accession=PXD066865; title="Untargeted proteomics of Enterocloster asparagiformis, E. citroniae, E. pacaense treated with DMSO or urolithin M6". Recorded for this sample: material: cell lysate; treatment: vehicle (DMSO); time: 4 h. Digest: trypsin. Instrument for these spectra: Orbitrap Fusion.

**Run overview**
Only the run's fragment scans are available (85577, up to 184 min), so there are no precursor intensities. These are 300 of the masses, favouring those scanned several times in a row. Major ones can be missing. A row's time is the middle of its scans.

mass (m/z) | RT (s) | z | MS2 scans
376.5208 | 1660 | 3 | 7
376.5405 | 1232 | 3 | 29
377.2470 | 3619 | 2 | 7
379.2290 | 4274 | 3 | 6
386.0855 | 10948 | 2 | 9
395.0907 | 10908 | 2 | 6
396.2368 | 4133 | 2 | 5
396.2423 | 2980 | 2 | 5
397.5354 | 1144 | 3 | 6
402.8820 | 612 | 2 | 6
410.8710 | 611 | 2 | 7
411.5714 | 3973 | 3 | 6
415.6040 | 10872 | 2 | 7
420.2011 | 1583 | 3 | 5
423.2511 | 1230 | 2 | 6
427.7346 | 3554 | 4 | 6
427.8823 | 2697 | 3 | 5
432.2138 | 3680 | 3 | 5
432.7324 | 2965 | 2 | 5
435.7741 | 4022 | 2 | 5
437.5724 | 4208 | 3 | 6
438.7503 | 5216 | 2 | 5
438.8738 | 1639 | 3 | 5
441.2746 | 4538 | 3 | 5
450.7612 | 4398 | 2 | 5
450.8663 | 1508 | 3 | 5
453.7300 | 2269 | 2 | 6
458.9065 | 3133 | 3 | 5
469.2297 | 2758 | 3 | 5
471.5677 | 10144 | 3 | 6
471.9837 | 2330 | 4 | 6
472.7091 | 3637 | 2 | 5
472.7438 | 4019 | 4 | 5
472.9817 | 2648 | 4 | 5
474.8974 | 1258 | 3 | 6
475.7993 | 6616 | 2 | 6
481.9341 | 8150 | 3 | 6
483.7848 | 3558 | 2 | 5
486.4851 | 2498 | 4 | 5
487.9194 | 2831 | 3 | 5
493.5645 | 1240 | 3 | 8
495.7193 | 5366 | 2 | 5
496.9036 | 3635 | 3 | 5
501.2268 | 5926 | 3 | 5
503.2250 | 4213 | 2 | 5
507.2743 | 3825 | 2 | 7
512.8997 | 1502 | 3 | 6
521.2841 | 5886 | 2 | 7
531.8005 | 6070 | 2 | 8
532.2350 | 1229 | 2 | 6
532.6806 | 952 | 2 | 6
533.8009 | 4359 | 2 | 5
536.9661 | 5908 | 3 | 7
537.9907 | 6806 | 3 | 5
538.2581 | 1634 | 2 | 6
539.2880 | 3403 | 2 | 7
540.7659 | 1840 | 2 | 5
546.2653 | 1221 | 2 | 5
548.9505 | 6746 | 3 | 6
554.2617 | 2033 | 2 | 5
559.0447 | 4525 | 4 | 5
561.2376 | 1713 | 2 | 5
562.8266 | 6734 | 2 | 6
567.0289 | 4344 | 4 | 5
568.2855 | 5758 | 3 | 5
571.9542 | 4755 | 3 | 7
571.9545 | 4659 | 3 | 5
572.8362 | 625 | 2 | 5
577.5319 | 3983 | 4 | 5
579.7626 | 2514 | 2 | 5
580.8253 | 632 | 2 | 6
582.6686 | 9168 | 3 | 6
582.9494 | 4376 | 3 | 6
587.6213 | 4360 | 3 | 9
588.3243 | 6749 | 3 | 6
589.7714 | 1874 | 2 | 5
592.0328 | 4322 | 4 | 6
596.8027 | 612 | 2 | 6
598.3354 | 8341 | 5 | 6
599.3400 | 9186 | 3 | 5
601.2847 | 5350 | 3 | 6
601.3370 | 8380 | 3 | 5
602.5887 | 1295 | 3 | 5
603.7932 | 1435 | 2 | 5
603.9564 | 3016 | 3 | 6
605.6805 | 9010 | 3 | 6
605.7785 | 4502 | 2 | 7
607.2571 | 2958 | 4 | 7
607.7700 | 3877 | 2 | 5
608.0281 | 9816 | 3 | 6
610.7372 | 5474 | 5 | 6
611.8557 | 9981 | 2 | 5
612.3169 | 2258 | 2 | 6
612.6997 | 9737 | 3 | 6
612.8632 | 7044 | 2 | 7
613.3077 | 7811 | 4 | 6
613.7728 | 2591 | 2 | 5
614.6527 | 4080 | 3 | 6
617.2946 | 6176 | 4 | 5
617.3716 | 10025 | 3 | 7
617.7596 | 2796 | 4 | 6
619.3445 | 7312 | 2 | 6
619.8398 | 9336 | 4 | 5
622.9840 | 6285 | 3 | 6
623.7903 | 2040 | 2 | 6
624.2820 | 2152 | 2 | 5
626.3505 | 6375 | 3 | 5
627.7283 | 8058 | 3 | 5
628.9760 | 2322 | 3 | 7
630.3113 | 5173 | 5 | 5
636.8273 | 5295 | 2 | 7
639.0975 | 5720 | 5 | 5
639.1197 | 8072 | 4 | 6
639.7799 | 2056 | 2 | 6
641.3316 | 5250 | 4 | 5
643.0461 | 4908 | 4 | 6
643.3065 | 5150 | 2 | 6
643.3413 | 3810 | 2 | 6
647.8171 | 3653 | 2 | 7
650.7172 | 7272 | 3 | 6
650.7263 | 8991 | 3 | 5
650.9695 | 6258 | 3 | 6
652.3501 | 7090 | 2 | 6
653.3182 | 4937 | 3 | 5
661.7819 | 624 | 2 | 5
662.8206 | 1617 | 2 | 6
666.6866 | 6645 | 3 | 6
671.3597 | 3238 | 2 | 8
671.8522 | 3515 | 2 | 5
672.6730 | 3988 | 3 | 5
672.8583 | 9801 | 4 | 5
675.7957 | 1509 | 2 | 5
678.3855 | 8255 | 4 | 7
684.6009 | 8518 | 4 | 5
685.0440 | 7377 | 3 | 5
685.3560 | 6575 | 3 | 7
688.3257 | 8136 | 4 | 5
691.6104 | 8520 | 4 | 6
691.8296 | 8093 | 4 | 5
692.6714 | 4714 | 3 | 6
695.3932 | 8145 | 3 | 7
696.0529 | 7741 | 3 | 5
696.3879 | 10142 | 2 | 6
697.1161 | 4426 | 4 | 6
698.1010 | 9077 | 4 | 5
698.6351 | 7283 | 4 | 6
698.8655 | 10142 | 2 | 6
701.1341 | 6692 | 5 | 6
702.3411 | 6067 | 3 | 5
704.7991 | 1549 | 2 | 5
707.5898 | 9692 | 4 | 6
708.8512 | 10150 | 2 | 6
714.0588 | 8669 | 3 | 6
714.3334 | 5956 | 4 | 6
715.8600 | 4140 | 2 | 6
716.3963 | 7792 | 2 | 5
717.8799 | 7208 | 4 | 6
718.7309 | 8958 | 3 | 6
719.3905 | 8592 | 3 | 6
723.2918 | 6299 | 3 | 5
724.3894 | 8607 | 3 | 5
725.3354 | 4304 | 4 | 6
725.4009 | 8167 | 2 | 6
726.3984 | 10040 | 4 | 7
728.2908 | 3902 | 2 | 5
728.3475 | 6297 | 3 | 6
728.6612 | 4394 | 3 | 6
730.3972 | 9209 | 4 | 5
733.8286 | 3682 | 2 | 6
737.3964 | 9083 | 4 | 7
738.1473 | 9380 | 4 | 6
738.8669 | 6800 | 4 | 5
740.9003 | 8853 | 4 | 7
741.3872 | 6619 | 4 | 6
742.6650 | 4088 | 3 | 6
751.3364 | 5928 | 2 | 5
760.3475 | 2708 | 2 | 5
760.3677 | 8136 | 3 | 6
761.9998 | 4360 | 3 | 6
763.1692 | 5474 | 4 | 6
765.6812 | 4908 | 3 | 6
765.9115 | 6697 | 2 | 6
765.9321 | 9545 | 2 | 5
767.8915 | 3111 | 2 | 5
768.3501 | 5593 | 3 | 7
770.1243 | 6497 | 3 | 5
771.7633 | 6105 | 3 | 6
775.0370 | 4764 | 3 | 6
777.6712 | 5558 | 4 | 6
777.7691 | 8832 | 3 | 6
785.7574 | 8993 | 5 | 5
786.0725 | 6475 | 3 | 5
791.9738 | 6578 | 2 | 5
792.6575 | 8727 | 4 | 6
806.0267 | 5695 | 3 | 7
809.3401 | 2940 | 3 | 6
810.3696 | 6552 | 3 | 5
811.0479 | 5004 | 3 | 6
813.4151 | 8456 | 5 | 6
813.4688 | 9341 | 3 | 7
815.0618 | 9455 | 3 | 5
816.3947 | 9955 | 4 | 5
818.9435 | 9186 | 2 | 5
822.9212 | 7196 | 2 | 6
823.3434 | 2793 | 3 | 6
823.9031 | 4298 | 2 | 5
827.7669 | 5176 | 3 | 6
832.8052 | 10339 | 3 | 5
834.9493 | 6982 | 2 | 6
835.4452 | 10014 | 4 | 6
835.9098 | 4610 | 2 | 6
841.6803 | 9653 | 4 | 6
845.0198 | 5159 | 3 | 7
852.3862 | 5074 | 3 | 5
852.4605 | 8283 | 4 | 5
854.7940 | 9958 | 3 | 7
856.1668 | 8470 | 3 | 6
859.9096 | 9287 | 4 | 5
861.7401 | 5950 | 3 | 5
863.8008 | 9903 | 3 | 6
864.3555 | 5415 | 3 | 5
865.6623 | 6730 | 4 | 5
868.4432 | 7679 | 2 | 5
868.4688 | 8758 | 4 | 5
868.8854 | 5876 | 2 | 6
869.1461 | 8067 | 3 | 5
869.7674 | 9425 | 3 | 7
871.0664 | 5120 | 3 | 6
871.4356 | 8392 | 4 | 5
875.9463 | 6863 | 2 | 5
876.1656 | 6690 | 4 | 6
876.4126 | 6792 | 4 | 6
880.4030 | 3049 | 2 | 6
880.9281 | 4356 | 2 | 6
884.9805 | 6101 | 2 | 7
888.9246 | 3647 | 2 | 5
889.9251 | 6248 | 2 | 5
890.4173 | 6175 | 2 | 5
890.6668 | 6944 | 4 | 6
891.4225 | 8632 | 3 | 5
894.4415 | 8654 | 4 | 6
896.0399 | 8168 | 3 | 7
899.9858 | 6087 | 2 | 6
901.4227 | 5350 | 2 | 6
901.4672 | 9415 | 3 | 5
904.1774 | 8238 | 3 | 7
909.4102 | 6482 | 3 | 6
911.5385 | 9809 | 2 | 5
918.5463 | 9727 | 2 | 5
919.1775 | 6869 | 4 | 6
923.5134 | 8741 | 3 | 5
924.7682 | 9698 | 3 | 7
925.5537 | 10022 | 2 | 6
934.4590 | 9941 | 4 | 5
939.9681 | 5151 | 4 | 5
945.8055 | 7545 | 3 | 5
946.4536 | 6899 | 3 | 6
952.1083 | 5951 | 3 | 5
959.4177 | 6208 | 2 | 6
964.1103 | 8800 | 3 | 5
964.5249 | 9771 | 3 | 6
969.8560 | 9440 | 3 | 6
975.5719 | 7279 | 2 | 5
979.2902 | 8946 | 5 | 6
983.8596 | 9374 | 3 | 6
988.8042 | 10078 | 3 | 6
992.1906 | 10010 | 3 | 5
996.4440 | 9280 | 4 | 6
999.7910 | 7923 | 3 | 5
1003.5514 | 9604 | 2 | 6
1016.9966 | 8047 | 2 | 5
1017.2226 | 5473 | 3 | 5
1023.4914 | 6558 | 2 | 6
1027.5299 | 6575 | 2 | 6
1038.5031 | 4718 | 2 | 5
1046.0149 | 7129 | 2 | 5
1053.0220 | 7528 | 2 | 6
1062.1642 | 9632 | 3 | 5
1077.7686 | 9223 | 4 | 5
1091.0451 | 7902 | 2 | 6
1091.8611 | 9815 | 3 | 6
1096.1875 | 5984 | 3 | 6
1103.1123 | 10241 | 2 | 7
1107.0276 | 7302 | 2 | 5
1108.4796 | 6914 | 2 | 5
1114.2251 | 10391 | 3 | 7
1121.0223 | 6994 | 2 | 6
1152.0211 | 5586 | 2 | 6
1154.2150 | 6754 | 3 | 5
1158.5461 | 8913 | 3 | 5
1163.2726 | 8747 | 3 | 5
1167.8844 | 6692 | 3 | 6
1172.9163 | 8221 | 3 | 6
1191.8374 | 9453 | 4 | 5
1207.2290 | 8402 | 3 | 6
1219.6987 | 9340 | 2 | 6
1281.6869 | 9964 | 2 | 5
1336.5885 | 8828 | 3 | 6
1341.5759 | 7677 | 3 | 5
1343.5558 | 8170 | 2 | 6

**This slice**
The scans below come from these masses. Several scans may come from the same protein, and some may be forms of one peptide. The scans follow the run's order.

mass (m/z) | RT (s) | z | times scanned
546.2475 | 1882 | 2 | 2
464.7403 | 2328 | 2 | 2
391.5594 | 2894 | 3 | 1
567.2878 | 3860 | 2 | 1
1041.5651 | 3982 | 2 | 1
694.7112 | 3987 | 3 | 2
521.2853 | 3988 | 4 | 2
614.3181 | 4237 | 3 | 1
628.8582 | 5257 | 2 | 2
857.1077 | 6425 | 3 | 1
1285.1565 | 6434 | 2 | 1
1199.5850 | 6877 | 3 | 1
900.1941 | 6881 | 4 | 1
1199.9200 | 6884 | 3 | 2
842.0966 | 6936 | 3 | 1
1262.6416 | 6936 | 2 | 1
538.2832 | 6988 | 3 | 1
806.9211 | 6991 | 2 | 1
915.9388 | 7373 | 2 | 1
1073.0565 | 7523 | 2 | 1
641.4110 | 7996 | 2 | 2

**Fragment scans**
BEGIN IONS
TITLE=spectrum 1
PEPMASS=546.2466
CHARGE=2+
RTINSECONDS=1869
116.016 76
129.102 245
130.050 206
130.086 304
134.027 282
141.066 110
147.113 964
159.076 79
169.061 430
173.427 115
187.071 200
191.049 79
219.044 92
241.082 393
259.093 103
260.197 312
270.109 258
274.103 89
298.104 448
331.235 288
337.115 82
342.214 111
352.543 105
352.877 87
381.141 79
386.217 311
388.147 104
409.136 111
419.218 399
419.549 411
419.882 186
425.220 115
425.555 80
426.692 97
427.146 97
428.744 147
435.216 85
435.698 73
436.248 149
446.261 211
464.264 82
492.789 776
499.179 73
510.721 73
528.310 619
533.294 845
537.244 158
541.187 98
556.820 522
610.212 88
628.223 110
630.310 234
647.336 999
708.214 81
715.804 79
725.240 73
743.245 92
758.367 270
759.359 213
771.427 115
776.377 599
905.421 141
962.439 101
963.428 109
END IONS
Identified fragments: {"y1 +K": 147.11, "y2 +I": 260.20, "y3 +A": 331.24, "y4 +D": 446.26, "y5 +S": 533.29, "y6 +N": 647.34, "y7 +E": 776.38, "y8 +E": 905.42, "y9 +G": 962.44, "b2 +EG": 187.07, "y1-H2O": 129.10, "y1-NH3": 130.09, "y6-NH3": 630.31, "y7-H2O": 758.37, "y7-NH3": 759.36, "b2-H2O": 169.06, "b3-H2O": 298.10, "b4-H2O": 427.15, "b5-H2O": 541.19, "b6-H2O": 628.22, "b7-H2O": 743.25, "a2": 159.08, "p-H2O^2": 537.24, "int(EE-H2O)": 241.08, "int(EE)": 259.09, "int(SDA)": 274.10, "int(NSDA)": 388.15}
Shortlist: {"EGEENSDAIK": "99%"}

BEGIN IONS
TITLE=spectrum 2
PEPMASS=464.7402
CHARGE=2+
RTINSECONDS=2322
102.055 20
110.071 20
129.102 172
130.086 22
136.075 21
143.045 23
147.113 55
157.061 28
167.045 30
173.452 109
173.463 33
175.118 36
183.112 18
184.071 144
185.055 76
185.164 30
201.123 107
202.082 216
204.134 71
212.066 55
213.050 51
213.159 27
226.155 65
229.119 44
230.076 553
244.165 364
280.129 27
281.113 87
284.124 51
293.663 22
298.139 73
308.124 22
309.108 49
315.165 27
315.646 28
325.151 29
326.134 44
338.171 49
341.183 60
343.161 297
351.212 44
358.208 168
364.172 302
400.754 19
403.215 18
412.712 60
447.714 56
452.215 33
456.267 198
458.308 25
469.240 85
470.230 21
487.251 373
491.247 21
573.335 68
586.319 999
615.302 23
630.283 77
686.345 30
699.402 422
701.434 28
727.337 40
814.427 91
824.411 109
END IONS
Identified fragments: {"y1 +K": 147.11, "y2 +P": 244.17, "y3 +N": 358.21, "y4 +E": 487.25, "y5 +V": 586.32, "y5^2": 293.66, "y6 +I": 699.40, "y7 +D": 814.43, "b2 +ND": 230.08, "b3 +I": 343.16, "y1-H2O": 129.10, "y1-NH3": 130.09, "y2-H2O": 226.16, "y3-NH3": 341.18, "y4-H2O": 469.24, "b2-H2O": 212.07, "b2-NH3": 213.05, "b3-H2O": 325.15, "b3-NH3": 326.13, "a2": 202.08, "a3": 315.17, "int(IV-CO)": 185.16, "int(DI-CO)": 201.12, "int(IV)": 213.16, "int(DI)": 229.12, "E immonium": 102.06}
Shortlist: {"NDIVENPK": "99%"}

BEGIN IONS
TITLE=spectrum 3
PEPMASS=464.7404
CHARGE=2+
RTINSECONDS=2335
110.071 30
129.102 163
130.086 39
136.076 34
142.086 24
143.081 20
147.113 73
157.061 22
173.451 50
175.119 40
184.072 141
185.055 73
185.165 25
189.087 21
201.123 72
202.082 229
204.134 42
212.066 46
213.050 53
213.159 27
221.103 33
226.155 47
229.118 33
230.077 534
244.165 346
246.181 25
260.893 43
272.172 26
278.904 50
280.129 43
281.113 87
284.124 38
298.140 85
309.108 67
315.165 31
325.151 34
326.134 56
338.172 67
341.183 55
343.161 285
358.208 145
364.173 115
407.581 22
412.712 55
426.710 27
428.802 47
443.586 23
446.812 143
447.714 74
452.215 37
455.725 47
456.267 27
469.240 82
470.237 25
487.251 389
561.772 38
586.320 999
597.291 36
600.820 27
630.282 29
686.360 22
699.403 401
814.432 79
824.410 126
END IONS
The same precursor as scan 2 and at about the same time. Recurring here: that scan's b3, y1, y2, y3, y4, y5, y6 and y7.
Identified fragments: {"y1 +K": 147.11, "y2 +P": 244.17, "y3 +N": 358.21, "y4 +E": 487.25, "y5 +V": 586.32, "y6 +I": 699.40, "y7 +D": 814.43, "b2 +ND": 230.08, "b3 +I": 343.16, "y1-H2O": 129.10, "y1-NH3": 130.09, "y2-H2O": 226.16, "y3-NH3": 341.18, "y4-H2O": 469.24, "b2-H2O": 212.07, "b2-NH3": 213.05, "b3-H2O": 325.15, "b3-NH3": 326.13, "a2": 202.08, "a3": 315.17, "int(IV-CO)": 185.17, "int(DI-CO)": 201.12, "int(IV)": 213.16, "int(DI)": 229.12}
Shortlist: {"NDIVENPK": "99%"}

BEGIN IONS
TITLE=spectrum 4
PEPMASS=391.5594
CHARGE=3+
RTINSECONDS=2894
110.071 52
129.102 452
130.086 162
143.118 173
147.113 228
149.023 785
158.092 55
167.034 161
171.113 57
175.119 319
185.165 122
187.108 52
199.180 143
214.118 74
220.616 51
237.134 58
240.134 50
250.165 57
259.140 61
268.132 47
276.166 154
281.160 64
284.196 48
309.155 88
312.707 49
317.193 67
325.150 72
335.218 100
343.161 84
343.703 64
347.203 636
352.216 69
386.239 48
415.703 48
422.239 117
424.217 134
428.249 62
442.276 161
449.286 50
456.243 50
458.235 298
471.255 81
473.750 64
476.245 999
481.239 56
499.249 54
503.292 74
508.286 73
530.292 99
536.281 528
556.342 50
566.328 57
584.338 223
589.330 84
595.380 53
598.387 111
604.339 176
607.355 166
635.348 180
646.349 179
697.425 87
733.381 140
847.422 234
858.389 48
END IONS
Identified fragments: {"y1 +R": 175.12, "y2 +T": 276.17, "y3 +A": 347.20, "y4 +E": 476.25, "y5 +L": 589.33, "y6 +G": 646.35, "y10^2": 530.29, "b4": 428.25, "b6 +VG": 584.34, "b7 +L": 697.43, "y1-NH3": 158.09, "y2-NH3": 259.14, "y4-H2O": 458.24, "b6-H2O": 566.33, "a6": 556.34, "int(GVG)": 214.12, "int(EGVG)": 343.16}
Shortlist: {"LKEGVGLEATR": "99%"}

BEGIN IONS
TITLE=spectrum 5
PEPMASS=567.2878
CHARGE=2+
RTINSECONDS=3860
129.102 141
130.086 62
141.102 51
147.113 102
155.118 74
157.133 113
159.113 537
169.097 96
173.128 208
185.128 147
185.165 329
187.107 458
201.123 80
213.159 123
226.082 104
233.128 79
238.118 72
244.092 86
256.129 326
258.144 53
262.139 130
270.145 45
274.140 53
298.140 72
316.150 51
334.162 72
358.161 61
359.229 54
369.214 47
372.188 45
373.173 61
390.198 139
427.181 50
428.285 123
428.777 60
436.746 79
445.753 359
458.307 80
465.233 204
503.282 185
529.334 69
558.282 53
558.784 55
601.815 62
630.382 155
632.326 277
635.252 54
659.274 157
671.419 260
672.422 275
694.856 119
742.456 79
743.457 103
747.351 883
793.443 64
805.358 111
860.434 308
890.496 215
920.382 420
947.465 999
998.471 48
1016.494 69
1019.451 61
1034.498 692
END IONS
Identified fragments: {"y1 +K": 147.11, "y2 +D": 262.14, "y3 +Q": 390.20, "y4 +L": 503.28, "y5 +E": 632.33, "y6 +D": 747.35, "y7 +L": 860.43, "y8 +S": 947.47, "y9 +S": 1034.50, "b2 +VS": 187.11, "b3 +S": 274.14, "y1-H2O": 129.10, "y1-NH3": 130.09, "y3-H2O": 372.19, "y3-NH3": 373.17, "y8-H2O^2": 465.23, "y9-H2O": 1016.49, "b2-H2O": 169.10, "b3-H2O": 256.13, "b4-H2O": 369.21, "a2": 159.11, "p-H2O^2": 558.28, "int(SL-CO)": 173.13, "int(SL)": 201.12, "int(QD)": 244.09, "int(SLD-H2O)": 298.14, "int(SLD)": 316.15, "int(LDE)": 358.16, "p-H2O^2 13C": 558.78}
Shortlist: {"VSSLDELQDK": "99%"}

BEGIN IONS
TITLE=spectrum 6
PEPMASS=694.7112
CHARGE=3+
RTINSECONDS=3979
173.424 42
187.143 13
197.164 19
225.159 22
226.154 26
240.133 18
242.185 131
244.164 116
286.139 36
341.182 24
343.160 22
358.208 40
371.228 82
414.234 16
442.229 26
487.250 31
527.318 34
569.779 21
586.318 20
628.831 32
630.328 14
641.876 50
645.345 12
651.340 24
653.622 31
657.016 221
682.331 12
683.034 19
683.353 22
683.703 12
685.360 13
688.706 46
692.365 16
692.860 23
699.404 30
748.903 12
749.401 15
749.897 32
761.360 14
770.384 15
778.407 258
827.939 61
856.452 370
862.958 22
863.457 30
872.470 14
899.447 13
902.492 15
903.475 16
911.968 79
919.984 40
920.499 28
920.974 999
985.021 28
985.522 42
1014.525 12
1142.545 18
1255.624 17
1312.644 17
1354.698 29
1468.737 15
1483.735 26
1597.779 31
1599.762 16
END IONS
Relative to scan 3, this peptide measures about 1153.65 Da heavier. Shared peaks include scan 3's y2, y3, y4, y5 and y6.
Identified fragments: {"y2 +PK": 244.16, "y3 +N": 358.21, "y4 +E": 487.25, "y5 +V": 586.32, "y6 +I": 699.40, "y11^2": 628.83, "y13^2 +LE": 749.90, "y14^2 +G": 778.41, "y15^2 +V": 827.94, "y16^2 +G": 856.45, "y17^2 +E": 920.97, "y18^2 +K": 985.02, "y18^3": 657.02, "b2 +LK": 242.19, "b3 +E": 371.23, "b5 +GV": 527.32, "b13^2": 692.37, "b14^2 +I": 748.90, "b16^2 +VE": 862.96, "b17^2 +N": 919.98, "y2-H2O": 226.15, "y3-NH3": 341.18, "y17-H2O^2": 911.97, "b2-NH3": 225.16, "b13-H2O^2": 683.35, "p-H2O^3": 688.71, "int(EGV)": 286.14, "int(NDI)": 343.16, "int(KEGV)": 414.23, "int(NDIV)": 442.23, "b14^2 13C": 749.40, "b16^2 13C": 863.46, "y18^2 13C": 985.52}
Shortlist: {"LKEGVGLEATRNDIVENPK": "99%"}

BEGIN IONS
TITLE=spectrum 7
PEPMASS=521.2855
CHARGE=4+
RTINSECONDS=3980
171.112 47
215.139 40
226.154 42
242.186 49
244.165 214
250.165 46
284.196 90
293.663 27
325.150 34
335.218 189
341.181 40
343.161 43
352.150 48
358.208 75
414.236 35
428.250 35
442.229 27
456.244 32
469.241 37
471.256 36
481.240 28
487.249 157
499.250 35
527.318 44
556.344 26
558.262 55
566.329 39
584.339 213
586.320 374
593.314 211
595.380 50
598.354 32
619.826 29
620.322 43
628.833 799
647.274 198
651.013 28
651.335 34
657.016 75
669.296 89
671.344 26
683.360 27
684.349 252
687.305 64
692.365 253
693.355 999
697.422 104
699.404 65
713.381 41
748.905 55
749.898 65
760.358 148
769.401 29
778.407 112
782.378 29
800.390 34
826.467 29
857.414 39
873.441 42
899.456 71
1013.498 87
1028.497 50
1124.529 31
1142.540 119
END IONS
Same neutral mass as scan 6, at another charge and at about the same time. The peaks in common include scan 6's y3, y4, y5, y6, y11^2, y13^2, y14^2 and y18^3.
Identified fragments: {"y2 +PK": 244.17, "y3 +N": 358.21, "y4 +E": 487.25, "y5 +V": 586.32, "y5^2": 293.66, "y6 +I": 699.40, "y10^2": 593.31, "y11^2 +A": 628.83, "y12^2 +E": 693.36, "y13^2 +L": 749.90, "y14^2 +G": 778.41, "y18^3": 657.02, "b2 +LK": 242.19, "b4 +EG": 428.25, "b5 +V": 527.32, "b6 +G": 584.34, "b7 +L": 697.42, "b8 +E": 826.47, "b13^2": 692.37, "b14^2 +I": 748.91, "y2-H2O": 226.15, "y3-NH3": 341.18, "y4-H2O": 469.24, "y11-H2O^2": 619.83, "y11-NH3^2": 620.32, "y12-H2O^2": 684.35, "y14-H2O^2": 769.40, "b6-H2O": 566.33, "b13-H2O^2": 683.36, "a6": 556.34, "int(GL)": 171.11, "int(NDI)": 343.16, "int(KEGV)": 414.24, "int(NDIV)": 442.23, "int(IVEN)": 456.24}
Shortlist: {"LKEGVGLEATRNDIVENPK": "99%"}

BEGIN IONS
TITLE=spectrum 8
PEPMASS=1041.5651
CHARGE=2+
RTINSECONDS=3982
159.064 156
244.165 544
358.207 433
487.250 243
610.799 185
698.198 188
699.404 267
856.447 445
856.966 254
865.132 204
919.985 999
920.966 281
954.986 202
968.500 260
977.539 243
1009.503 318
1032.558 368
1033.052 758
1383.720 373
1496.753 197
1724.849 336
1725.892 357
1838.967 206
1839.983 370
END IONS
Same neutral mass as scan 7, in a different charge state and at about the same time. The peaks in common include that scan's y2, y3, y4 and y6.
Identified fragments: {"y2 +PK": 244.17, "y3 +N": 358.21, "y4 +E": 487.25, "y6 +IV": 699.40, "y16^2": 856.45, "y17^2 +E": 920.97, "b13": 1383.72, "b17": 1838.97, "b17^2": 919.99, "b18^2 +P": 968.50, "p-H2O^2": 1032.56, "p-NH3^2": 1033.05, "b17 13C": 1839.98}
Shortlist: {"LKEGVGLEATRNDIVENPK": "90%"}

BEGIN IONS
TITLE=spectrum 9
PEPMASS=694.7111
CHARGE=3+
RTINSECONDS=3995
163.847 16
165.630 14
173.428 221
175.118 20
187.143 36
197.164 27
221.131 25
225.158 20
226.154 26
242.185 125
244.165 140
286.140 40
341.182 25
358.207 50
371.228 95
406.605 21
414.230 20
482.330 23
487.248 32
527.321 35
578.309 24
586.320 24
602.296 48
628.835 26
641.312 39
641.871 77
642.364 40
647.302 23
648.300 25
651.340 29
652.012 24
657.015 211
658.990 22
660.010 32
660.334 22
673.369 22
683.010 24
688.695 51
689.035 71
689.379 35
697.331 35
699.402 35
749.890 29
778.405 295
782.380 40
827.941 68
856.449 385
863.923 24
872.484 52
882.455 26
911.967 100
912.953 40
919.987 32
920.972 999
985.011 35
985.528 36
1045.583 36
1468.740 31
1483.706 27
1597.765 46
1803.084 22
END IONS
The same precursor as scan 6 and at about the same time. The peaks in common include scan 6's y11^2, y13^2, y14^2, y15^2, y16^2, y17^2, y18^2 and y18^3.
Identified fragments: {"y2 +PK": 244.17, "y3 +N": 358.21, "y4 +E": 487.25, "y5 +V": 586.32, "y6 +I": 699.40, "y11^2": 628.84, "y13^2 +LE": 749.89, "y14^2 +G": 778.41, "y15^2 +V": 827.94, "y16^2 +G": 856.45, "y17^2 +E": 920.97, "y18^2 +K": 985.01, "y18^3": 657.02, "b2 +LK": 242.19, "b3 +E": 371.23, "b5 +GV": 527.32, "b17^2": 919.99, "y2-H2O": 226.15, "y3-NH3": 341.18, "y17-H2O^2": 911.97, "b2-NH3": 225.16, "p-NH3^3": 689.04, "int(EGV)": 286.14, "int(KEGV)": 414.23}
Shortlist: {"LKEGVGLEATRNDIVENPK": "99%"}

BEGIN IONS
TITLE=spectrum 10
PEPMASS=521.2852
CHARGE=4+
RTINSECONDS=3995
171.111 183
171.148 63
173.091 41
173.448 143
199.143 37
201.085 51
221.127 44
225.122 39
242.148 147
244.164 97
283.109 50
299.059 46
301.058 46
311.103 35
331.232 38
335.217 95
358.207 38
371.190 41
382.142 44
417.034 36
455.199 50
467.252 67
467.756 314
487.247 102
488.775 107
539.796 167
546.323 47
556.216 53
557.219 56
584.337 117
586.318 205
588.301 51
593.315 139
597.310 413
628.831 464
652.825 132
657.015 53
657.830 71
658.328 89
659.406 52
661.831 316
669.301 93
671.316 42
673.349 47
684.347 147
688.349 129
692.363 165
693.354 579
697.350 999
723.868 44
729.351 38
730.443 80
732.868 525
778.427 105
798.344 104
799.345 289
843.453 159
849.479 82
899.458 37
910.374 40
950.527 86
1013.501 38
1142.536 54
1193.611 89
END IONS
Same neutral mass as scan 6, at another charge and at about the same time. Shared peaks include that scan's b13^2, y2, y3, y4, y5, y11^2 and y18^3.
Identified fragments: {"y2 +PK": 244.16, "y3 +N": 358.21, "y4 +E": 487.25, "y5 +V": 586.32, "y10^2": 593.32, "y11^2 +A": 628.83, "y12^2 +E": 693.35, "y18^3": 657.02, "b6": 584.34, "b13^2": 692.36, "y12-H2O^2": 684.35, "int(GLEA)": 371.19}
Shortlist: {"LKEGVGLEATRNDIVENPK": "99%"}

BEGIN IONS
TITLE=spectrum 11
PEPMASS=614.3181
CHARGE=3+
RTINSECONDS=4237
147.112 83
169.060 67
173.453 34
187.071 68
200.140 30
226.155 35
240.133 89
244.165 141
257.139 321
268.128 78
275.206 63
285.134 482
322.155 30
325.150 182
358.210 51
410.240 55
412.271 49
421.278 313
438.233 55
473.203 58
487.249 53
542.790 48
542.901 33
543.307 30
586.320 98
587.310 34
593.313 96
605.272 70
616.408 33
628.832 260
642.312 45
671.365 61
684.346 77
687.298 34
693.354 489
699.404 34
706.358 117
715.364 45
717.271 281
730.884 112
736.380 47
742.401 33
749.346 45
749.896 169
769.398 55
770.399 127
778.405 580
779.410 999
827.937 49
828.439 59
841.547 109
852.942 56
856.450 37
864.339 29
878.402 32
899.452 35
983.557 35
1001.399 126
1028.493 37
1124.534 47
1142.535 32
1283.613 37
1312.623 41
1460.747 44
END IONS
Compared with scan 9, the neutral mass is about 241.18 Da lighter. The peaks in common include scan 9's y4, y5, y6, y11^2, y13^2, y14^2, y15^2 and y16^2.
Identified fragments: {"y1 +K": 147.11, "y2 +P": 244.17, "y3 +N": 358.21, "y4 +E": 487.25, "y5 +V": 586.32, "y6 +I": 699.40, "y9^2 +RND": 542.79, "y10^2 +T": 593.31, "y11^2 +A": 628.83, "y12^2 +E": 693.35, "y13^2 +L": 749.90, "y14^2 +G": 778.41, "y15^2 +V": 827.94, "y16^2 +G": 856.45, "b2 +EG": 187.07, "b11": 1142.54, "y2-H2O": 226.16, "y12-H2O^2": 684.35, "y14-H2O^2": 769.40, "b2-H2O": 169.06, "b3-H2O": 268.13, "b4-H2O": 325.15, "b5-H2O": 438.23, "b11-H2O": 1124.53, "y15^2 13C": 828.44}
Shortlist: {"EGVGLEATRNDIVENPK": "99%"}

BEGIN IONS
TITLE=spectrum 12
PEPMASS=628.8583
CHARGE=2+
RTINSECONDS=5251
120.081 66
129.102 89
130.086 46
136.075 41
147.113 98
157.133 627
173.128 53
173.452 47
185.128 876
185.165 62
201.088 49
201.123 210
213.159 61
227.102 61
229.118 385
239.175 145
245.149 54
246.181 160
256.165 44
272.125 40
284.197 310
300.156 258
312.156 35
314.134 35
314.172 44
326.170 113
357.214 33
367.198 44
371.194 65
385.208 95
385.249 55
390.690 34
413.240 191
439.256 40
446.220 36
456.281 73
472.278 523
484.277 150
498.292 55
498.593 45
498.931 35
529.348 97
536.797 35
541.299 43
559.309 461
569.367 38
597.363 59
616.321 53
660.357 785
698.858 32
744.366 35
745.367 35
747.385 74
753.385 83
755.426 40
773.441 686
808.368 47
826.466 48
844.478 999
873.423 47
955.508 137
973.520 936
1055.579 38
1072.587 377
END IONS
Identified fragments: {"y1 +K": 147.11, "y2 +V": 246.18, "y4 +PE": 472.28, "y5 +S": 559.31, "y6 +T": 660.36, "y7 +L": 773.44, "y8 +A": 844.48, "y9 +E": 973.52, "y10 +V": 1072.59, "y10^2": 536.80, "b2 +AL": 185.13, "b3 +V": 284.20, "b4 +E": 413.24, "b5 +A": 484.28, "b6 +L": 597.36, "y1-H2O": 129.10, "y1-NH3": 130.09, "y3-H2O": 357.21, "y5-H2O": 541.30, "y7-H2O": 755.43, "y8-H2O": 826.47, "y9-H2O": 955.51, "a2": 157.13, "a5": 456.28, "a6": 569.37, "int(LV-CO)": 185.17, "int(EA)": 201.09, "int(VE-CO)": 201.12, "int(LV)": 213.16, "int(PE)": 227.10, "int(VE)": 229.12, "int(VEA)": 300.16, "int(SPE)": 314.13, "int(EAL)": 314.17, "int(PEV)": 326.17}
Shortlist: {"ALVEALTSPEVK": "99%"}

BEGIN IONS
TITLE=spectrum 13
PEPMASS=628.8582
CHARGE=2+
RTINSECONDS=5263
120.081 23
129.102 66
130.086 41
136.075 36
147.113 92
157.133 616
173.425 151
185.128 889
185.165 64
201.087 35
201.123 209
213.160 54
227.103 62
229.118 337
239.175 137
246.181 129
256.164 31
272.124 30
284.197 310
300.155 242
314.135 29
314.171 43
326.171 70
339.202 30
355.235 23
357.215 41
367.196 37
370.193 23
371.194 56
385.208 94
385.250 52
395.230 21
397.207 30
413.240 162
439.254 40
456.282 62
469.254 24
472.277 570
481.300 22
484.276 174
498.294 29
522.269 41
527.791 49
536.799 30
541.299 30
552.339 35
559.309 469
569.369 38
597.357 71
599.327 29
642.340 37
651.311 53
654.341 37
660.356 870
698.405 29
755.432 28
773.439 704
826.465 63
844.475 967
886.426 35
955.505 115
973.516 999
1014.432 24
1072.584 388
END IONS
Same precursor as scan 12 and at about the same time. Recurring here: scan 12's y4, y5, y6, y7, y8, y9, y10 and y10^2.
Identified fragments: {"y1 +K": 147.11, "y2 +V": 246.18, "y4 +PE": 472.28, "y5 +S": 559.31, "y6 +T": 660.36, "y7 +L": 773.44, "y8 +A": 844.48, "y9 +E": 973.52, "y10 +V": 1072.58, "y10^2": 536.80, "b2 +AL": 185.13, "b3 +V": 284.20, "b4 +E": 413.24, "b5 +A": 484.28, "b6 +L": 597.36, "b7 +T": 698.41, "y1-H2O": 129.10, "y1-NH3": 130.09, "y3-H2O": 357.22, "y5-H2O": 541.30, "y6-H2O": 642.34, "y7-H2O": 755.43, "y8-H2O": 826.47, "y9-H2O": 955.51, "y10-H2O^2": 527.79, "b4-H2O": 395.23, "a2": 157.13, "a5": 456.28, "a6": 569.37, "int(LV-CO)": 185.17, "int(EA)": 201.09, "int(VE-CO)": 201.12, "int(LV)": 213.16, "int(PE)": 227.10, "int(VE)": 229.12, "int(VEA)": 300.16, "int(SPE)": 314.14, "int(EAL)": 314.17, "int(PEV)": 326.17}
Shortlist: {"ALVEALTSPEVK": "99%"}

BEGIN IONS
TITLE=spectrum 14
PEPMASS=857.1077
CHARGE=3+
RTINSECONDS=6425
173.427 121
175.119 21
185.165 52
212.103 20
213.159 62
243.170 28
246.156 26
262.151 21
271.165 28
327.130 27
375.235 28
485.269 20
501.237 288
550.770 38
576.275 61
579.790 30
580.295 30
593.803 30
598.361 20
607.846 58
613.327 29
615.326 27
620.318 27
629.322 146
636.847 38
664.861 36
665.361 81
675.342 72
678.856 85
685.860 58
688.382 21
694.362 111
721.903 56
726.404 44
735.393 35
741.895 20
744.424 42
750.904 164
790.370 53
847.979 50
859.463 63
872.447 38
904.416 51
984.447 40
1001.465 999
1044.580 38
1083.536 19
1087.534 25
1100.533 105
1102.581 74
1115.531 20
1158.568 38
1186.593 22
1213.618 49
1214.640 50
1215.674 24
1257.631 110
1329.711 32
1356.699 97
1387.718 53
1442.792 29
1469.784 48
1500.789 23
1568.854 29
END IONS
Identified fragments: {"y1 +R": 175.12, "y2 +A": 246.16, "y5 +SNE": 576.28, "y6 +V": 675.34, "y7 +D": 790.37, "y8 +N": 904.42, "y9 +P": 1001.47, "y9^2": 501.24, "y10 +V": 1100.53, "y10^2": 550.77, "y11 +L": 1213.62, "b8": 872.45, "b11 +DKA": 1186.59, "b11^2": 593.80, "b12 +A": 1257.63, "b12^2": 629.32, "b13 +V": 1356.70, "b13^2": 678.86, "b14 +L": 1469.78, "b14^2": 735.39, "b15 +V": 1568.85, "y9-NH3": 984.45, "y20-NH3^2": 1083.54, "b12-H2O^2": 620.32, "int(VL-CO)": 185.17, "int(PN)": 212.10, "int(VL)": 213.16, "int(PND)": 327.13, "int(LQDK)": 485.27}
Shortlist: {"VSSLDELQDKAAVLVPNDVSNEAR": "99%"}

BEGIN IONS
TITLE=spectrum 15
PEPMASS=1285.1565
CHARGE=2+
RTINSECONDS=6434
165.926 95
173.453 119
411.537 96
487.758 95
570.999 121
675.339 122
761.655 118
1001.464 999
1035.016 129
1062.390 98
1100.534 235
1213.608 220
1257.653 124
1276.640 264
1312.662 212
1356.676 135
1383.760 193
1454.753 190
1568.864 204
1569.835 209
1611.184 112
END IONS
The same neutral mass as scan 14, at another charge and at about the same time. The peaks in common include scan 14's b12, b13, b15, y6, y9, y10 and y11.
Identified fragments: {"y6": 675.34, "y9 +PND": 1001.46, "y10 +V": 1100.53, "y11 +L": 1213.61, "y12 +V": 1312.66, "y14 +AA": 1454.75, "b12": 1257.65, "b13 +V": 1356.68, "b15 +LV": 1568.86, "p-NH3^2": 1276.64}
Shortlist: {"VSSLDELQDKAAVLVPNDVSNEAR": "90%"}

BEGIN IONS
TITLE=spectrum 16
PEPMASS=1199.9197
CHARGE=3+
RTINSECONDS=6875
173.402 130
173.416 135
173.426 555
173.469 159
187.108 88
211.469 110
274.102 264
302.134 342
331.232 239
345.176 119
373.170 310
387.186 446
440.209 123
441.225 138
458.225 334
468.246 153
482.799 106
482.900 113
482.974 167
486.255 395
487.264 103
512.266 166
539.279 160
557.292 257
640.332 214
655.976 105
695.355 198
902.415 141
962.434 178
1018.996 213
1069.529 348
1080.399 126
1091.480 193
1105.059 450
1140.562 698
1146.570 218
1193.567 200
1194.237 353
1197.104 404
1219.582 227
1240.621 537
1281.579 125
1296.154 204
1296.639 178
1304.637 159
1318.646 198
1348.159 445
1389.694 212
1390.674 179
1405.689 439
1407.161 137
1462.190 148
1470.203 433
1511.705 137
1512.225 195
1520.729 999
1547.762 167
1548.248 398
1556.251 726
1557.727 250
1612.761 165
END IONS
Identified fragments: {"y3 +AIK": 331.23, "y9": 962.43, "y10 +E": 1091.48, "y11 +K": 1219.58, "y12 +V": 1318.65, "y13 +A": 1389.69, "y13^2": 695.36, "y19^2": 1019.00, "y20^2 +T": 1069.53, "y21^2 +A": 1105.06, "y22^2 +A": 1140.56, "y23^2 +L": 1197.10, "y24^2 +S": 1240.62, "y25^2 +Q": 1304.64, "y26^2 +S": 1348.16, "y27^2 +D": 1405.69, "y28^2 +E": 1470.20, "y29^2 +T": 1520.73, "y30^2 +A": 1556.25, "b2 +VS": 187.11, "b3 +D": 302.13, "b4 +A": 373.17, "b5 +L": 486.26, "b6 +A": 557.29, "b9 +TED": 902.42, "y25-NH3^2": 1296.15, "y29-H2O^2": 1511.71, "y29-NH3^2": 1512.23, "y30-NH3^2": 1547.76, "b5-H2O": 468.25, "b6-H2O": 539.28, "b7-H2O": 640.33, "a4": 345.18, "p-H2O^3": 1193.57, "int(SDA)": 274.10, "int(SDAL)": 387.19}
Shortlist: {"VSDALATEDSQSLAATTYGNIVAVKEGEENSDAIK with an M+1 precursor": "99%"}

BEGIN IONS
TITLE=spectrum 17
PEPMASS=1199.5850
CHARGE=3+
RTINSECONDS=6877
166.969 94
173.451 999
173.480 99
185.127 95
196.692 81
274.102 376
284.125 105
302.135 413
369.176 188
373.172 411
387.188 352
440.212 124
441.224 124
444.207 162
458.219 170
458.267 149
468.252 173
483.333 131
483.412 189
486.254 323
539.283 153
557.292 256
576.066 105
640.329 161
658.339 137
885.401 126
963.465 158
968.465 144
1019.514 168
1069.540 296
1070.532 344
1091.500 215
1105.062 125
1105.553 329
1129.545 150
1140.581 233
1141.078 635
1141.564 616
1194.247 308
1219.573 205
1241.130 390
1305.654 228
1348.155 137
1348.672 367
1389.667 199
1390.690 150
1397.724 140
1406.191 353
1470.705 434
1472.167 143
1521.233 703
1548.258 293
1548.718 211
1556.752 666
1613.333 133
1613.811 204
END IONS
Identified fragments: {"y10": 1091.50, "y11 +K": 1219.57, "y13 +AV": 1389.67, "y20^2": 1069.54, "y21^2 +A": 1105.06, "y22^2 +A": 1140.58, "y26^2": 1348.16, "b3 +VSD": 302.14, "b4 +A": 373.17, "b5 +L": 486.25, "b6 +A": 557.29, "b7 +T": 658.34, "y8-H2O^2": 444.21, "b3-H2O": 284.13, "b5-H2O": 468.25, "b6-H2O": 539.28, "b7-H2O": 640.33, "int(SDA)": 274.10, "int(SDAL)": 387.19}
Shortlist: {"VSDALATEDSQSLAATTYGNIVAVKEGEENSDAIK": "90%"}

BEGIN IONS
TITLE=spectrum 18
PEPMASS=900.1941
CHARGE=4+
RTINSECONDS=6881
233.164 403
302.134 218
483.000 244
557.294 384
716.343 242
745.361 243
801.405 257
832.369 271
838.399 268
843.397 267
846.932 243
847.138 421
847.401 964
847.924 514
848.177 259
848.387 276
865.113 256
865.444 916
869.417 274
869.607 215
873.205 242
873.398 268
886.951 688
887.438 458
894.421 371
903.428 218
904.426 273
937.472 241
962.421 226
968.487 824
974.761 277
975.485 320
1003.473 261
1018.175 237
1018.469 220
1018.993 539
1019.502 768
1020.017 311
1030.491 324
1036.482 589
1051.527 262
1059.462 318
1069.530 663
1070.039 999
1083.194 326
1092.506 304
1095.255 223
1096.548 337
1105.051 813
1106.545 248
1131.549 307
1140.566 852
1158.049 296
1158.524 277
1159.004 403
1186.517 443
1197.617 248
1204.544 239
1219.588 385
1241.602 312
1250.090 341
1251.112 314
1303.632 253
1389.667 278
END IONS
Identified fragments: {"y11": 1219.59, "y13 +AV": 1389.67, "y17^2": 886.95, "y18^2 +Y": 968.49, "y19^2 +T": 1018.99, "y20^2 +T": 1069.53, "y21^2 +A": 1105.05, "y22^2 +A": 1140.57, "y27^3": 937.47, "b3 +VSD": 302.13, "b6 +ALA": 557.29, "b12": 1204.54, "y21-NH3^2": 1096.55, "y22-H2O^2": 1131.55, "b12-H2O": 1186.52, "y19^2 13C": 1019.50, "y20^2 13C": 1070.04}
Shortlist: {"VSDALATEDSQSLAATTYGNIVAVKEGEENSDAIK with an M+1 precursor": "90%"}

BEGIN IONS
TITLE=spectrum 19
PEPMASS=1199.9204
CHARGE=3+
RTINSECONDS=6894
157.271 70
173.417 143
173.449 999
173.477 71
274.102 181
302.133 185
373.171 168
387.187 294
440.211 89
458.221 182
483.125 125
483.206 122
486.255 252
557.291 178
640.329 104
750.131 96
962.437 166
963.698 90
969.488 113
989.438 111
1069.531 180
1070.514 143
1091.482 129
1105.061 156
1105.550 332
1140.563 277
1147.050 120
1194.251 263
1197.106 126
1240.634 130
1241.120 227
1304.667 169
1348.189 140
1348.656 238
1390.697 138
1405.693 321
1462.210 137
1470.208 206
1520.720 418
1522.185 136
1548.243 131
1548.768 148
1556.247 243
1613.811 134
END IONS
Identified fragments: {"y9": 962.44, "y10 +E": 1091.48, "y20^2": 1069.53, "y21^2 +A": 1105.06, "y22^2 +A": 1140.56, "y23^2 +L": 1197.11, "y24^2 +S": 1240.63, "y25^2 +Q": 1304.67, "y26^2 +S": 1348.19, "y27^2 +D": 1405.69, "y28^2 +E": 1470.21, "y29^2 +T": 1520.72, "y30^2 +A": 1556.25, "b3 +VSD": 302.13, "b4 +A": 373.17, "b5 +L": 486.26, "b6 +A": 557.29, "b10": 989.44, "b7-H2O": 640.33, "int(SDA)": 274.10, "int(SDAL)": 387.19}
Shortlist: {"VSDALATEDSQSLAATTYGNIVAVKEGEENSDAIK with an M+1 precursor": "90%"}

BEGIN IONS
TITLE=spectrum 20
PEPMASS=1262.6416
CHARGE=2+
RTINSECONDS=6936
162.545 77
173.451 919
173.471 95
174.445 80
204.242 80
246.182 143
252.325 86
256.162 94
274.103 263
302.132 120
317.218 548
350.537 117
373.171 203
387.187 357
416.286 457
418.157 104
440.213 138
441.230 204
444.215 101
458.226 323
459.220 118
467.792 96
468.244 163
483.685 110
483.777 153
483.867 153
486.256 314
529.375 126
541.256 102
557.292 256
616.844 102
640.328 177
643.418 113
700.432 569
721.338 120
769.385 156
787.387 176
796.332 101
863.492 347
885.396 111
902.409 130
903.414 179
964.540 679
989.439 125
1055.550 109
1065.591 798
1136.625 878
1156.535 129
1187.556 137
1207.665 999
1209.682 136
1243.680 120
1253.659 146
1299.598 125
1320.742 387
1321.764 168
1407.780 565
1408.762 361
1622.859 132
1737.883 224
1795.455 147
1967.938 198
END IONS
Compared with scan 17, the neutral mass is about 1072.46 Da lighter. The peaks in common include scan 17's b3, b4, b5 and b6.
Identified fragments: {"y2 +VK": 246.18, "y3 +A": 317.22, "y4 +V": 416.29, "y5 +I": 529.38, "y6 +N": 643.42, "y7 +G": 700.43, "y8 +Y": 863.49, "y9 +T": 964.54, "y10 +T": 1065.59, "y11 +A": 1136.63, "y12 +A": 1207.67, "y13 +L": 1320.74, "y14 +S": 1407.78, "y16 +SQ": 1622.86, "y17 +D": 1737.88, "b3 +VSD": 302.13, "b4 +A": 373.17, "b5 +L": 486.26, "b6 +A": 557.29, "b8 +TE": 787.39, "b9 +D": 902.41, "b10 +S": 989.44, "b5-H2O": 468.24, "b7-H2O": 640.33, "b8-H2O": 769.39, "b13-H2O": 1299.60, "int(ALA)": 256.16, "int(SDA)": 274.10, "int(SDAL)": 387.19, "int(DSQS)": 418.16}
Shortlist: {"VSDALATEDSQSLAATTYGNIVAVK": "99%"}

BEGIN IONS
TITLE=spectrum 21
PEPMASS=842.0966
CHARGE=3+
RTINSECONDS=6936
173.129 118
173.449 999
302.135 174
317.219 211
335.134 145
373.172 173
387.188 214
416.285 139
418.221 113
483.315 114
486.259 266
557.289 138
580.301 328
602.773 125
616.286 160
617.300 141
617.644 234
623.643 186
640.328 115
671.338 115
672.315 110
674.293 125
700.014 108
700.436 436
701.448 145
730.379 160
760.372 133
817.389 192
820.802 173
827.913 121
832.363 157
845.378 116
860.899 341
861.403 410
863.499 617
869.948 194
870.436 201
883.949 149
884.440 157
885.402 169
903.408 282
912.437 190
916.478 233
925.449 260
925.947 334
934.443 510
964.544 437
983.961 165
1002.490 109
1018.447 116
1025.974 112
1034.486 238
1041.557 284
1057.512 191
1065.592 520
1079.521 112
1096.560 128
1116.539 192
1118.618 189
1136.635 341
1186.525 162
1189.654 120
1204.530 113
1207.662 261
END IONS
The same neutral mass as scan 20, in a different charge state and at about the same time. The peaks in common include that scan's y3, y4, y7, y8, y9, y10, y11 and y12.
Identified fragments: {"y3 +AVK": 317.22, "y4 +V": 416.29, "y7 +GNI": 700.44, "y8 +Y": 863.50, "y9 +T": 964.54, "y10 +T": 1065.59, "y11 +A": 1136.64, "y12 +A": 1207.66, "b3 +VSD": 302.14, "b4 +A": 373.17, "b5 +L": 486.26, "b6 +A": 557.29, "b12": 1204.53, "y11-H2O": 1118.62, "y12-H2O": 1189.65, "y18-NH3^2": 925.45, "b7-H2O": 640.33, "b12-H2O": 1186.53, "int(YGN)": 335.13, "int(SDAL)": 387.19, "y18-NH3^2 13C": 925.95}
Shortlist: {"VSDALATEDSQSLAATTYGNIVAVK": "99%"}

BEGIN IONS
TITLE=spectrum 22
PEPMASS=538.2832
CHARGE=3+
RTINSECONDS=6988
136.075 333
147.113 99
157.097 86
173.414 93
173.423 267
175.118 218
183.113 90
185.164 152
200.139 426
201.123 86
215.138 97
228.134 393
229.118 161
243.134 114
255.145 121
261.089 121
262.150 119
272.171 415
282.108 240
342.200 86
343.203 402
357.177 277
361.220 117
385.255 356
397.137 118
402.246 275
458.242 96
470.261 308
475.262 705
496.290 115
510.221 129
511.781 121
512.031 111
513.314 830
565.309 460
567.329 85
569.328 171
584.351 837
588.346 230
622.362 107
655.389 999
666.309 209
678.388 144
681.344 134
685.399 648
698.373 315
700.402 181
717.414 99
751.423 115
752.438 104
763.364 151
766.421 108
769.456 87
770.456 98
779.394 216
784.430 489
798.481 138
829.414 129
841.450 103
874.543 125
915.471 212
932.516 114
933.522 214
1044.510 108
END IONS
Identified fragments: {"y1 +R": 175.12, "y2 +P": 272.17, "y3 +L": 385.26, "y4 +Q": 513.31, "y5 +A": 584.35, "y6 +A": 655.39, "y7 +E": 784.43, "y8 +M": 915.47, "y8^2": 458.24, "y9 +E": 1044.51, "b2 +NL": 228.13, "b3 +E": 357.18, "b4 +I": 470.26, "b5 +V": 569.33, "b6 +E": 698.37, "b7 +M": 829.41, "y2-NH3": 255.15, "y4-NH3": 496.29, "y5-NH3": 567.33, "y7-H2O": 766.42, "b6-NH3": 681.34, "a2": 200.14, "int(VE-CO)": 201.12, "int(LE-CO)": 215.14, "int(VE)": 229.12, "int(LE)": 243.13, "int(EM)": 261.09, "int(EIV)": 342.20}
Shortlist: {"NLEIVEMEAAQLPR": "99%"}

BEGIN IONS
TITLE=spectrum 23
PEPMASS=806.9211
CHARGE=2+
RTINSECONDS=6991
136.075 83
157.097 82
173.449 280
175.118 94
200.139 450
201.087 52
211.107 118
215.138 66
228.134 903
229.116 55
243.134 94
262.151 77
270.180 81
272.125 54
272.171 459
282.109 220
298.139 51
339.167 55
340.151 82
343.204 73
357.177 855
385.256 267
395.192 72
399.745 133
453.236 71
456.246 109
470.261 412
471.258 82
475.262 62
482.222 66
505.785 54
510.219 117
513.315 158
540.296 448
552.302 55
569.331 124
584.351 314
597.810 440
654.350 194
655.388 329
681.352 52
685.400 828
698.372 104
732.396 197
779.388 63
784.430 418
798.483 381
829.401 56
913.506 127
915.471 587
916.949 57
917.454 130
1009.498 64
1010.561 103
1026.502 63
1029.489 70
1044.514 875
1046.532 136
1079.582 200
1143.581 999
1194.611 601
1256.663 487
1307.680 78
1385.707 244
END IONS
The same neutral mass as scan 22, at another charge and at about the same time. Shared peaks include that scan's y2, y3, y4, y5, y6, y7, y8 and y9.
Identified fragments: {"y1 +R": 175.12, "y2 +P": 272.17, "y3 +L": 385.26, "y4 +Q": 513.32, "y5 +A": 584.35, "y6 +A": 655.39, "y7 +E": 784.43, "y8 +M": 915.47, "y9 +E": 1044.51, "y10 +V": 1143.58, "y11 +I": 1256.66, "y12 +E": 1385.71, "b2 +NL": 228.13, "b3 +E": 357.18, "b4 +I": 470.26, "b5 +V": 569.33, "b6 +E": 698.37, "b9 +MEA": 1029.49, "y9-H2O": 1026.50, "b2-NH3": 211.11, "b3-H2O": 339.17, "b3-NH3": 340.15, "b4-NH3": 453.24, "b5-NH3": 552.30, "a2": 200.14, "int(EA)": 201.09, "int(LE-CO)": 215.14, "int(VE)": 229.12, "int(LE)": 243.13, "int(EAA)": 272.13}
Shortlist: {"NLEIVEMEAAQLPR": "99%"}

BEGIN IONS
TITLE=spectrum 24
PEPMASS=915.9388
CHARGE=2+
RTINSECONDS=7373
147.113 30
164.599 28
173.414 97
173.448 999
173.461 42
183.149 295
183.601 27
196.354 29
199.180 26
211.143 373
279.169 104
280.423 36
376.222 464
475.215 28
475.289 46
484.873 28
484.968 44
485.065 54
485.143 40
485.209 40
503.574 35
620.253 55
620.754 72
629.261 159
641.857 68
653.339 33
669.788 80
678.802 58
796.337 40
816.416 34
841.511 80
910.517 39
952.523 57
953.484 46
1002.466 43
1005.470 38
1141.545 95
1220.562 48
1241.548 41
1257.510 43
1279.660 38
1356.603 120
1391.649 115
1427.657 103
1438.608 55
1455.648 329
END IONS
Identified fragments: {"y2 +LF": 279.17, "y3 +P": 376.22, "y4 +V": 475.29, "y11": 1279.66, "b10": 1257.51, "b10^2": 629.26, "b11^2 +V": 678.80, "b12 +V": 1455.65, "b10-H2O^2": 620.25, "b10-NH3^2": 620.75, "b11-H2O^2": 669.79, "b12-CH4SO": 1391.65, "b12-NH3": 1438.61, "a12": 1427.66}
Shortlist: {"QFM[+15.9949]EERYEGAVVPLF": "80%"}

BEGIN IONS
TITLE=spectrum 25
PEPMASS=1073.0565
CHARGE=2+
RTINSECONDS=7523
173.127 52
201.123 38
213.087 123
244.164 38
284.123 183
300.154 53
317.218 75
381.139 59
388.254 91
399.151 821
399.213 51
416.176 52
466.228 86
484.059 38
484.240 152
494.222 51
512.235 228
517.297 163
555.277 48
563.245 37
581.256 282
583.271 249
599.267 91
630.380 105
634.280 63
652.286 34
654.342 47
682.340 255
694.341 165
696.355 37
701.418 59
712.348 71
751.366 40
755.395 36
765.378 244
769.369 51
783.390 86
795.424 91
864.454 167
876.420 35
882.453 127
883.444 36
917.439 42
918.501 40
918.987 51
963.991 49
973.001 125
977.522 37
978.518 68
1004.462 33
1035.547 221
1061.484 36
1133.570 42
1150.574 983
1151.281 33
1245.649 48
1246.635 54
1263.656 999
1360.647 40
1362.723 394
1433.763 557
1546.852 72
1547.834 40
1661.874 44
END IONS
Identified fragments: {"y3 +GLK": 317.22, "y4 +A": 388.25, "y5 +E": 517.30, "y6 +I": 630.38, "y7 +A": 701.42, "y9 +NY": 978.52, "y10 +G": 1035.55, "y11 +N[+0.9840]": 1150.57, "y12 +I": 1263.66, "y13 +V": 1362.72, "y14 +A": 1433.76, "y15 +I": 1546.85, "y16 +D": 1661.87, "y19^2 +PDA": 973.00, "b2 +SL": 201.12, "b5 +PDA": 484.24, "b6 +D": 599.27, "b7 +I": 712.35, "b8 +A": 783.39, "b9 +V": 882.45, "y12-H2O": 1245.65, "y12-NH3": 1246.64, "y19-H2O^2": 963.99, "b5-H2O": 466.23, "b6-H2O": 581.26, "b7-H2O": 694.34, "b8-H2O": 765.38, "b10-H2O": 977.52, "a2": 173.13, "a8": 755.40, "int(PD)": 213.09, "int(PDA)": 284.12, "int(ADI)": 300.15, "int(PDAD)": 399.15, "int(PDADI)": 512.24, "int(PDADIA)": 583.27}
Shortlist: {"SLPDADIAVIN[+0.9840]GNYAIEAGLK": "99%"}

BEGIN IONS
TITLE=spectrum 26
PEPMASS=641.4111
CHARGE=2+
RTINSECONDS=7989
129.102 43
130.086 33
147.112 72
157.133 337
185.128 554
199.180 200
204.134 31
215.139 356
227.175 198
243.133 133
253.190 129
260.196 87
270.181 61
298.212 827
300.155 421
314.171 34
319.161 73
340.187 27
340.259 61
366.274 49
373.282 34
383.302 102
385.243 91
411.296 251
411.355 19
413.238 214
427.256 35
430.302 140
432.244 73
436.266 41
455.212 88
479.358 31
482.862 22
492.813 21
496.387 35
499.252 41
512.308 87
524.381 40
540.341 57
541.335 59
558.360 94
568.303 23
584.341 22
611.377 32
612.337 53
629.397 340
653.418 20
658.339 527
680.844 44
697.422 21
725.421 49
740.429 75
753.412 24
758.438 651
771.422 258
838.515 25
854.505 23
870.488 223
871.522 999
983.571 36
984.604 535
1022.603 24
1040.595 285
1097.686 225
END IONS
Identified fragments: {"y1 +K": 147.11, "y2 +I": 260.20, "y3 +L": 373.28, "y4 +G": 430.30, "y5 +Q": 558.36, "y6 +A": 629.40, "y7 +E": 758.44, "y8 +L": 871.52, "y8^2": 436.27, "y9 +L": 984.60, "y9^2": 492.81, "y10 +L": 1097.69, "b2 +AL": 185.13, "b3 +L": 298.21, "b4 +L": 411.30, "b5 +L": 524.38, "b6 +E": 653.42, "y1-H2O": 129.10, "y1-NH3": 130.09, "y5-NH3": 541.34, "y7-H2O": 740.43, "y8-NH3": 854.51, "y8-H2O^2": 427.26, "y10-H2O^2": 540.34, "a2": 157.13, "a4": 383.30, "a5": 496.39, "int(LL-CO)": 199.18, "int(LE-CO)": 215.14, "int(LL)": 227.18, "int(LE)": 243.13, "int(LEA)": 314.17, "int(LLL)": 340.26}
Shortlist: {"ALLLLEAQGLIK": "50%", "ALLLLEAQGLLK": "50%"}

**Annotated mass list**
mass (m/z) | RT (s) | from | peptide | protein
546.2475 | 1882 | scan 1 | EGEENSDAIK | MetQ/NlpA family ABC transporter substrate-binding protein (A0ABV1DBB4)
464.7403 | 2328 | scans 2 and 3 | NDIVENPK | MetQ/NlpA family ABC transporter substrate-binding protein (A0ABV1DBB4)
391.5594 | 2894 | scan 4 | LKEGVGLEATR | MetQ/NlpA family ABC transporter substrate-binding protein (A0ABV1DBB4)
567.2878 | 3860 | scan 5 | VSSLDELQDK | MetQ/NlpA family ABC transporter substrate-binding protein (A0ABV1DBB4)
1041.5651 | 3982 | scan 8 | LKEGVGLEATRNDIVENPK | MetQ/NlpA family ABC transporter substrate-binding protein (A0ABV1DBB4)
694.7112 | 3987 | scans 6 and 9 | LKEGVGLEATRNDIVENPK | MetQ/NlpA family ABC transporter substrate-binding protein (A0ABV1DBB4)
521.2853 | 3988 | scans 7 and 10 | LKEGVGLEATRNDIVENPK | MetQ/NlpA family ABC transporter substrate-binding protein (A0ABV1DBB4)
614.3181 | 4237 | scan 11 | EGVGLEATRNDIVENPK | MetQ/NlpA family ABC transporter substrate-binding protein (A0ABV1DBB4)
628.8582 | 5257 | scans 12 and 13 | ALVEALTSPEVK | MetQ/NlpA family ABC transporter substrate-binding protein (A0ABV1DBB4)
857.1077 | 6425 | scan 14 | VSSLDELQDKAAVLVPNDVSNEAR | MetQ/NlpA family ABC transporter substrate-binding protein (A0ABV1DBB4)
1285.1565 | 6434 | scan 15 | VSSLDELQDKAAVLVPNDVSNEAR | MetQ/NlpA family ABC transporter substrate-binding protein (A0ABV1DBB4)
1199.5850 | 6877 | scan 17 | VSDALATEDSQSLAATTYGNIVAVKEGEENSDAIK | MetQ/NlpA family ABC transporter substrate-binding protein (A0ABV1DBB4)
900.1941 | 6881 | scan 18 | VSDALATEDSQSLAATTYGNIVAVKEGEENSDAIK with an M+1 precursor | MetQ/NlpA family ABC transporter substrate-binding protein (A0ABV1DBB4)
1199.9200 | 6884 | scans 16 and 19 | VSDALATEDSQSLAATTYGNIVAVKEGEENSDAIK with an M+1 precursor | MetQ/NlpA family ABC transporter substrate-binding protein (A0ABV1DBB4)
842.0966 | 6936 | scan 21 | VSDALATEDSQSLAATTYGNIVAVK | MetQ/NlpA family ABC transporter substrate-binding protein (A0ABV1DBB4)
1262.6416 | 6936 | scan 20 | VSDALATEDSQSLAATTYGNIVAVK | MetQ/NlpA family ABC transporter substrate-binding protein (A0ABV1DBB4)
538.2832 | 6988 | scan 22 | NLEIVEMEAAQLPR | MetQ/NlpA family ABC transporter substrate-binding protein (A0ABV1DBB4)
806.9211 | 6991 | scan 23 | NLEIVEMEAAQLPR | MetQ/NlpA family ABC transporter substrate-binding protein (A0ABV1DBB4)
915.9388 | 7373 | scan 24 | QFM[+15.9949]EERYEGAVVPLF (uncertain) | MetQ/NlpA family ABC transporter substrate-binding protein (A0ABV1DBB4), if the peptide is right
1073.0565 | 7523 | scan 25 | SLPDADIAVIN[+0.9840]GNYAIEAGLK | MetQ/NlpA family ABC transporter substrate-binding protein (A0ABV1DBB4)
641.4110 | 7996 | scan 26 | ALLLLEAQGLIK (I or L uncertain) | MetQ/NlpA family ABC transporter substrate-binding protein (A0ABV1DBB4)

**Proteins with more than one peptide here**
- Scans 1, 2, 3, 4, 5, 6, 7, 8, 9, 10, 11, 12, 13, 14, 15, 16, 17, 18, 19, 20, 21, 22, 23, 25 and 26: 13 peptides of MetQ/NlpA family ABC transporter substrate-binding protein (WMQ36_22105, A0ABV1DBB4, Enterocloster hominis). These scans cover residues 158-294 of its 309 residues. Scan 24 may belong here too.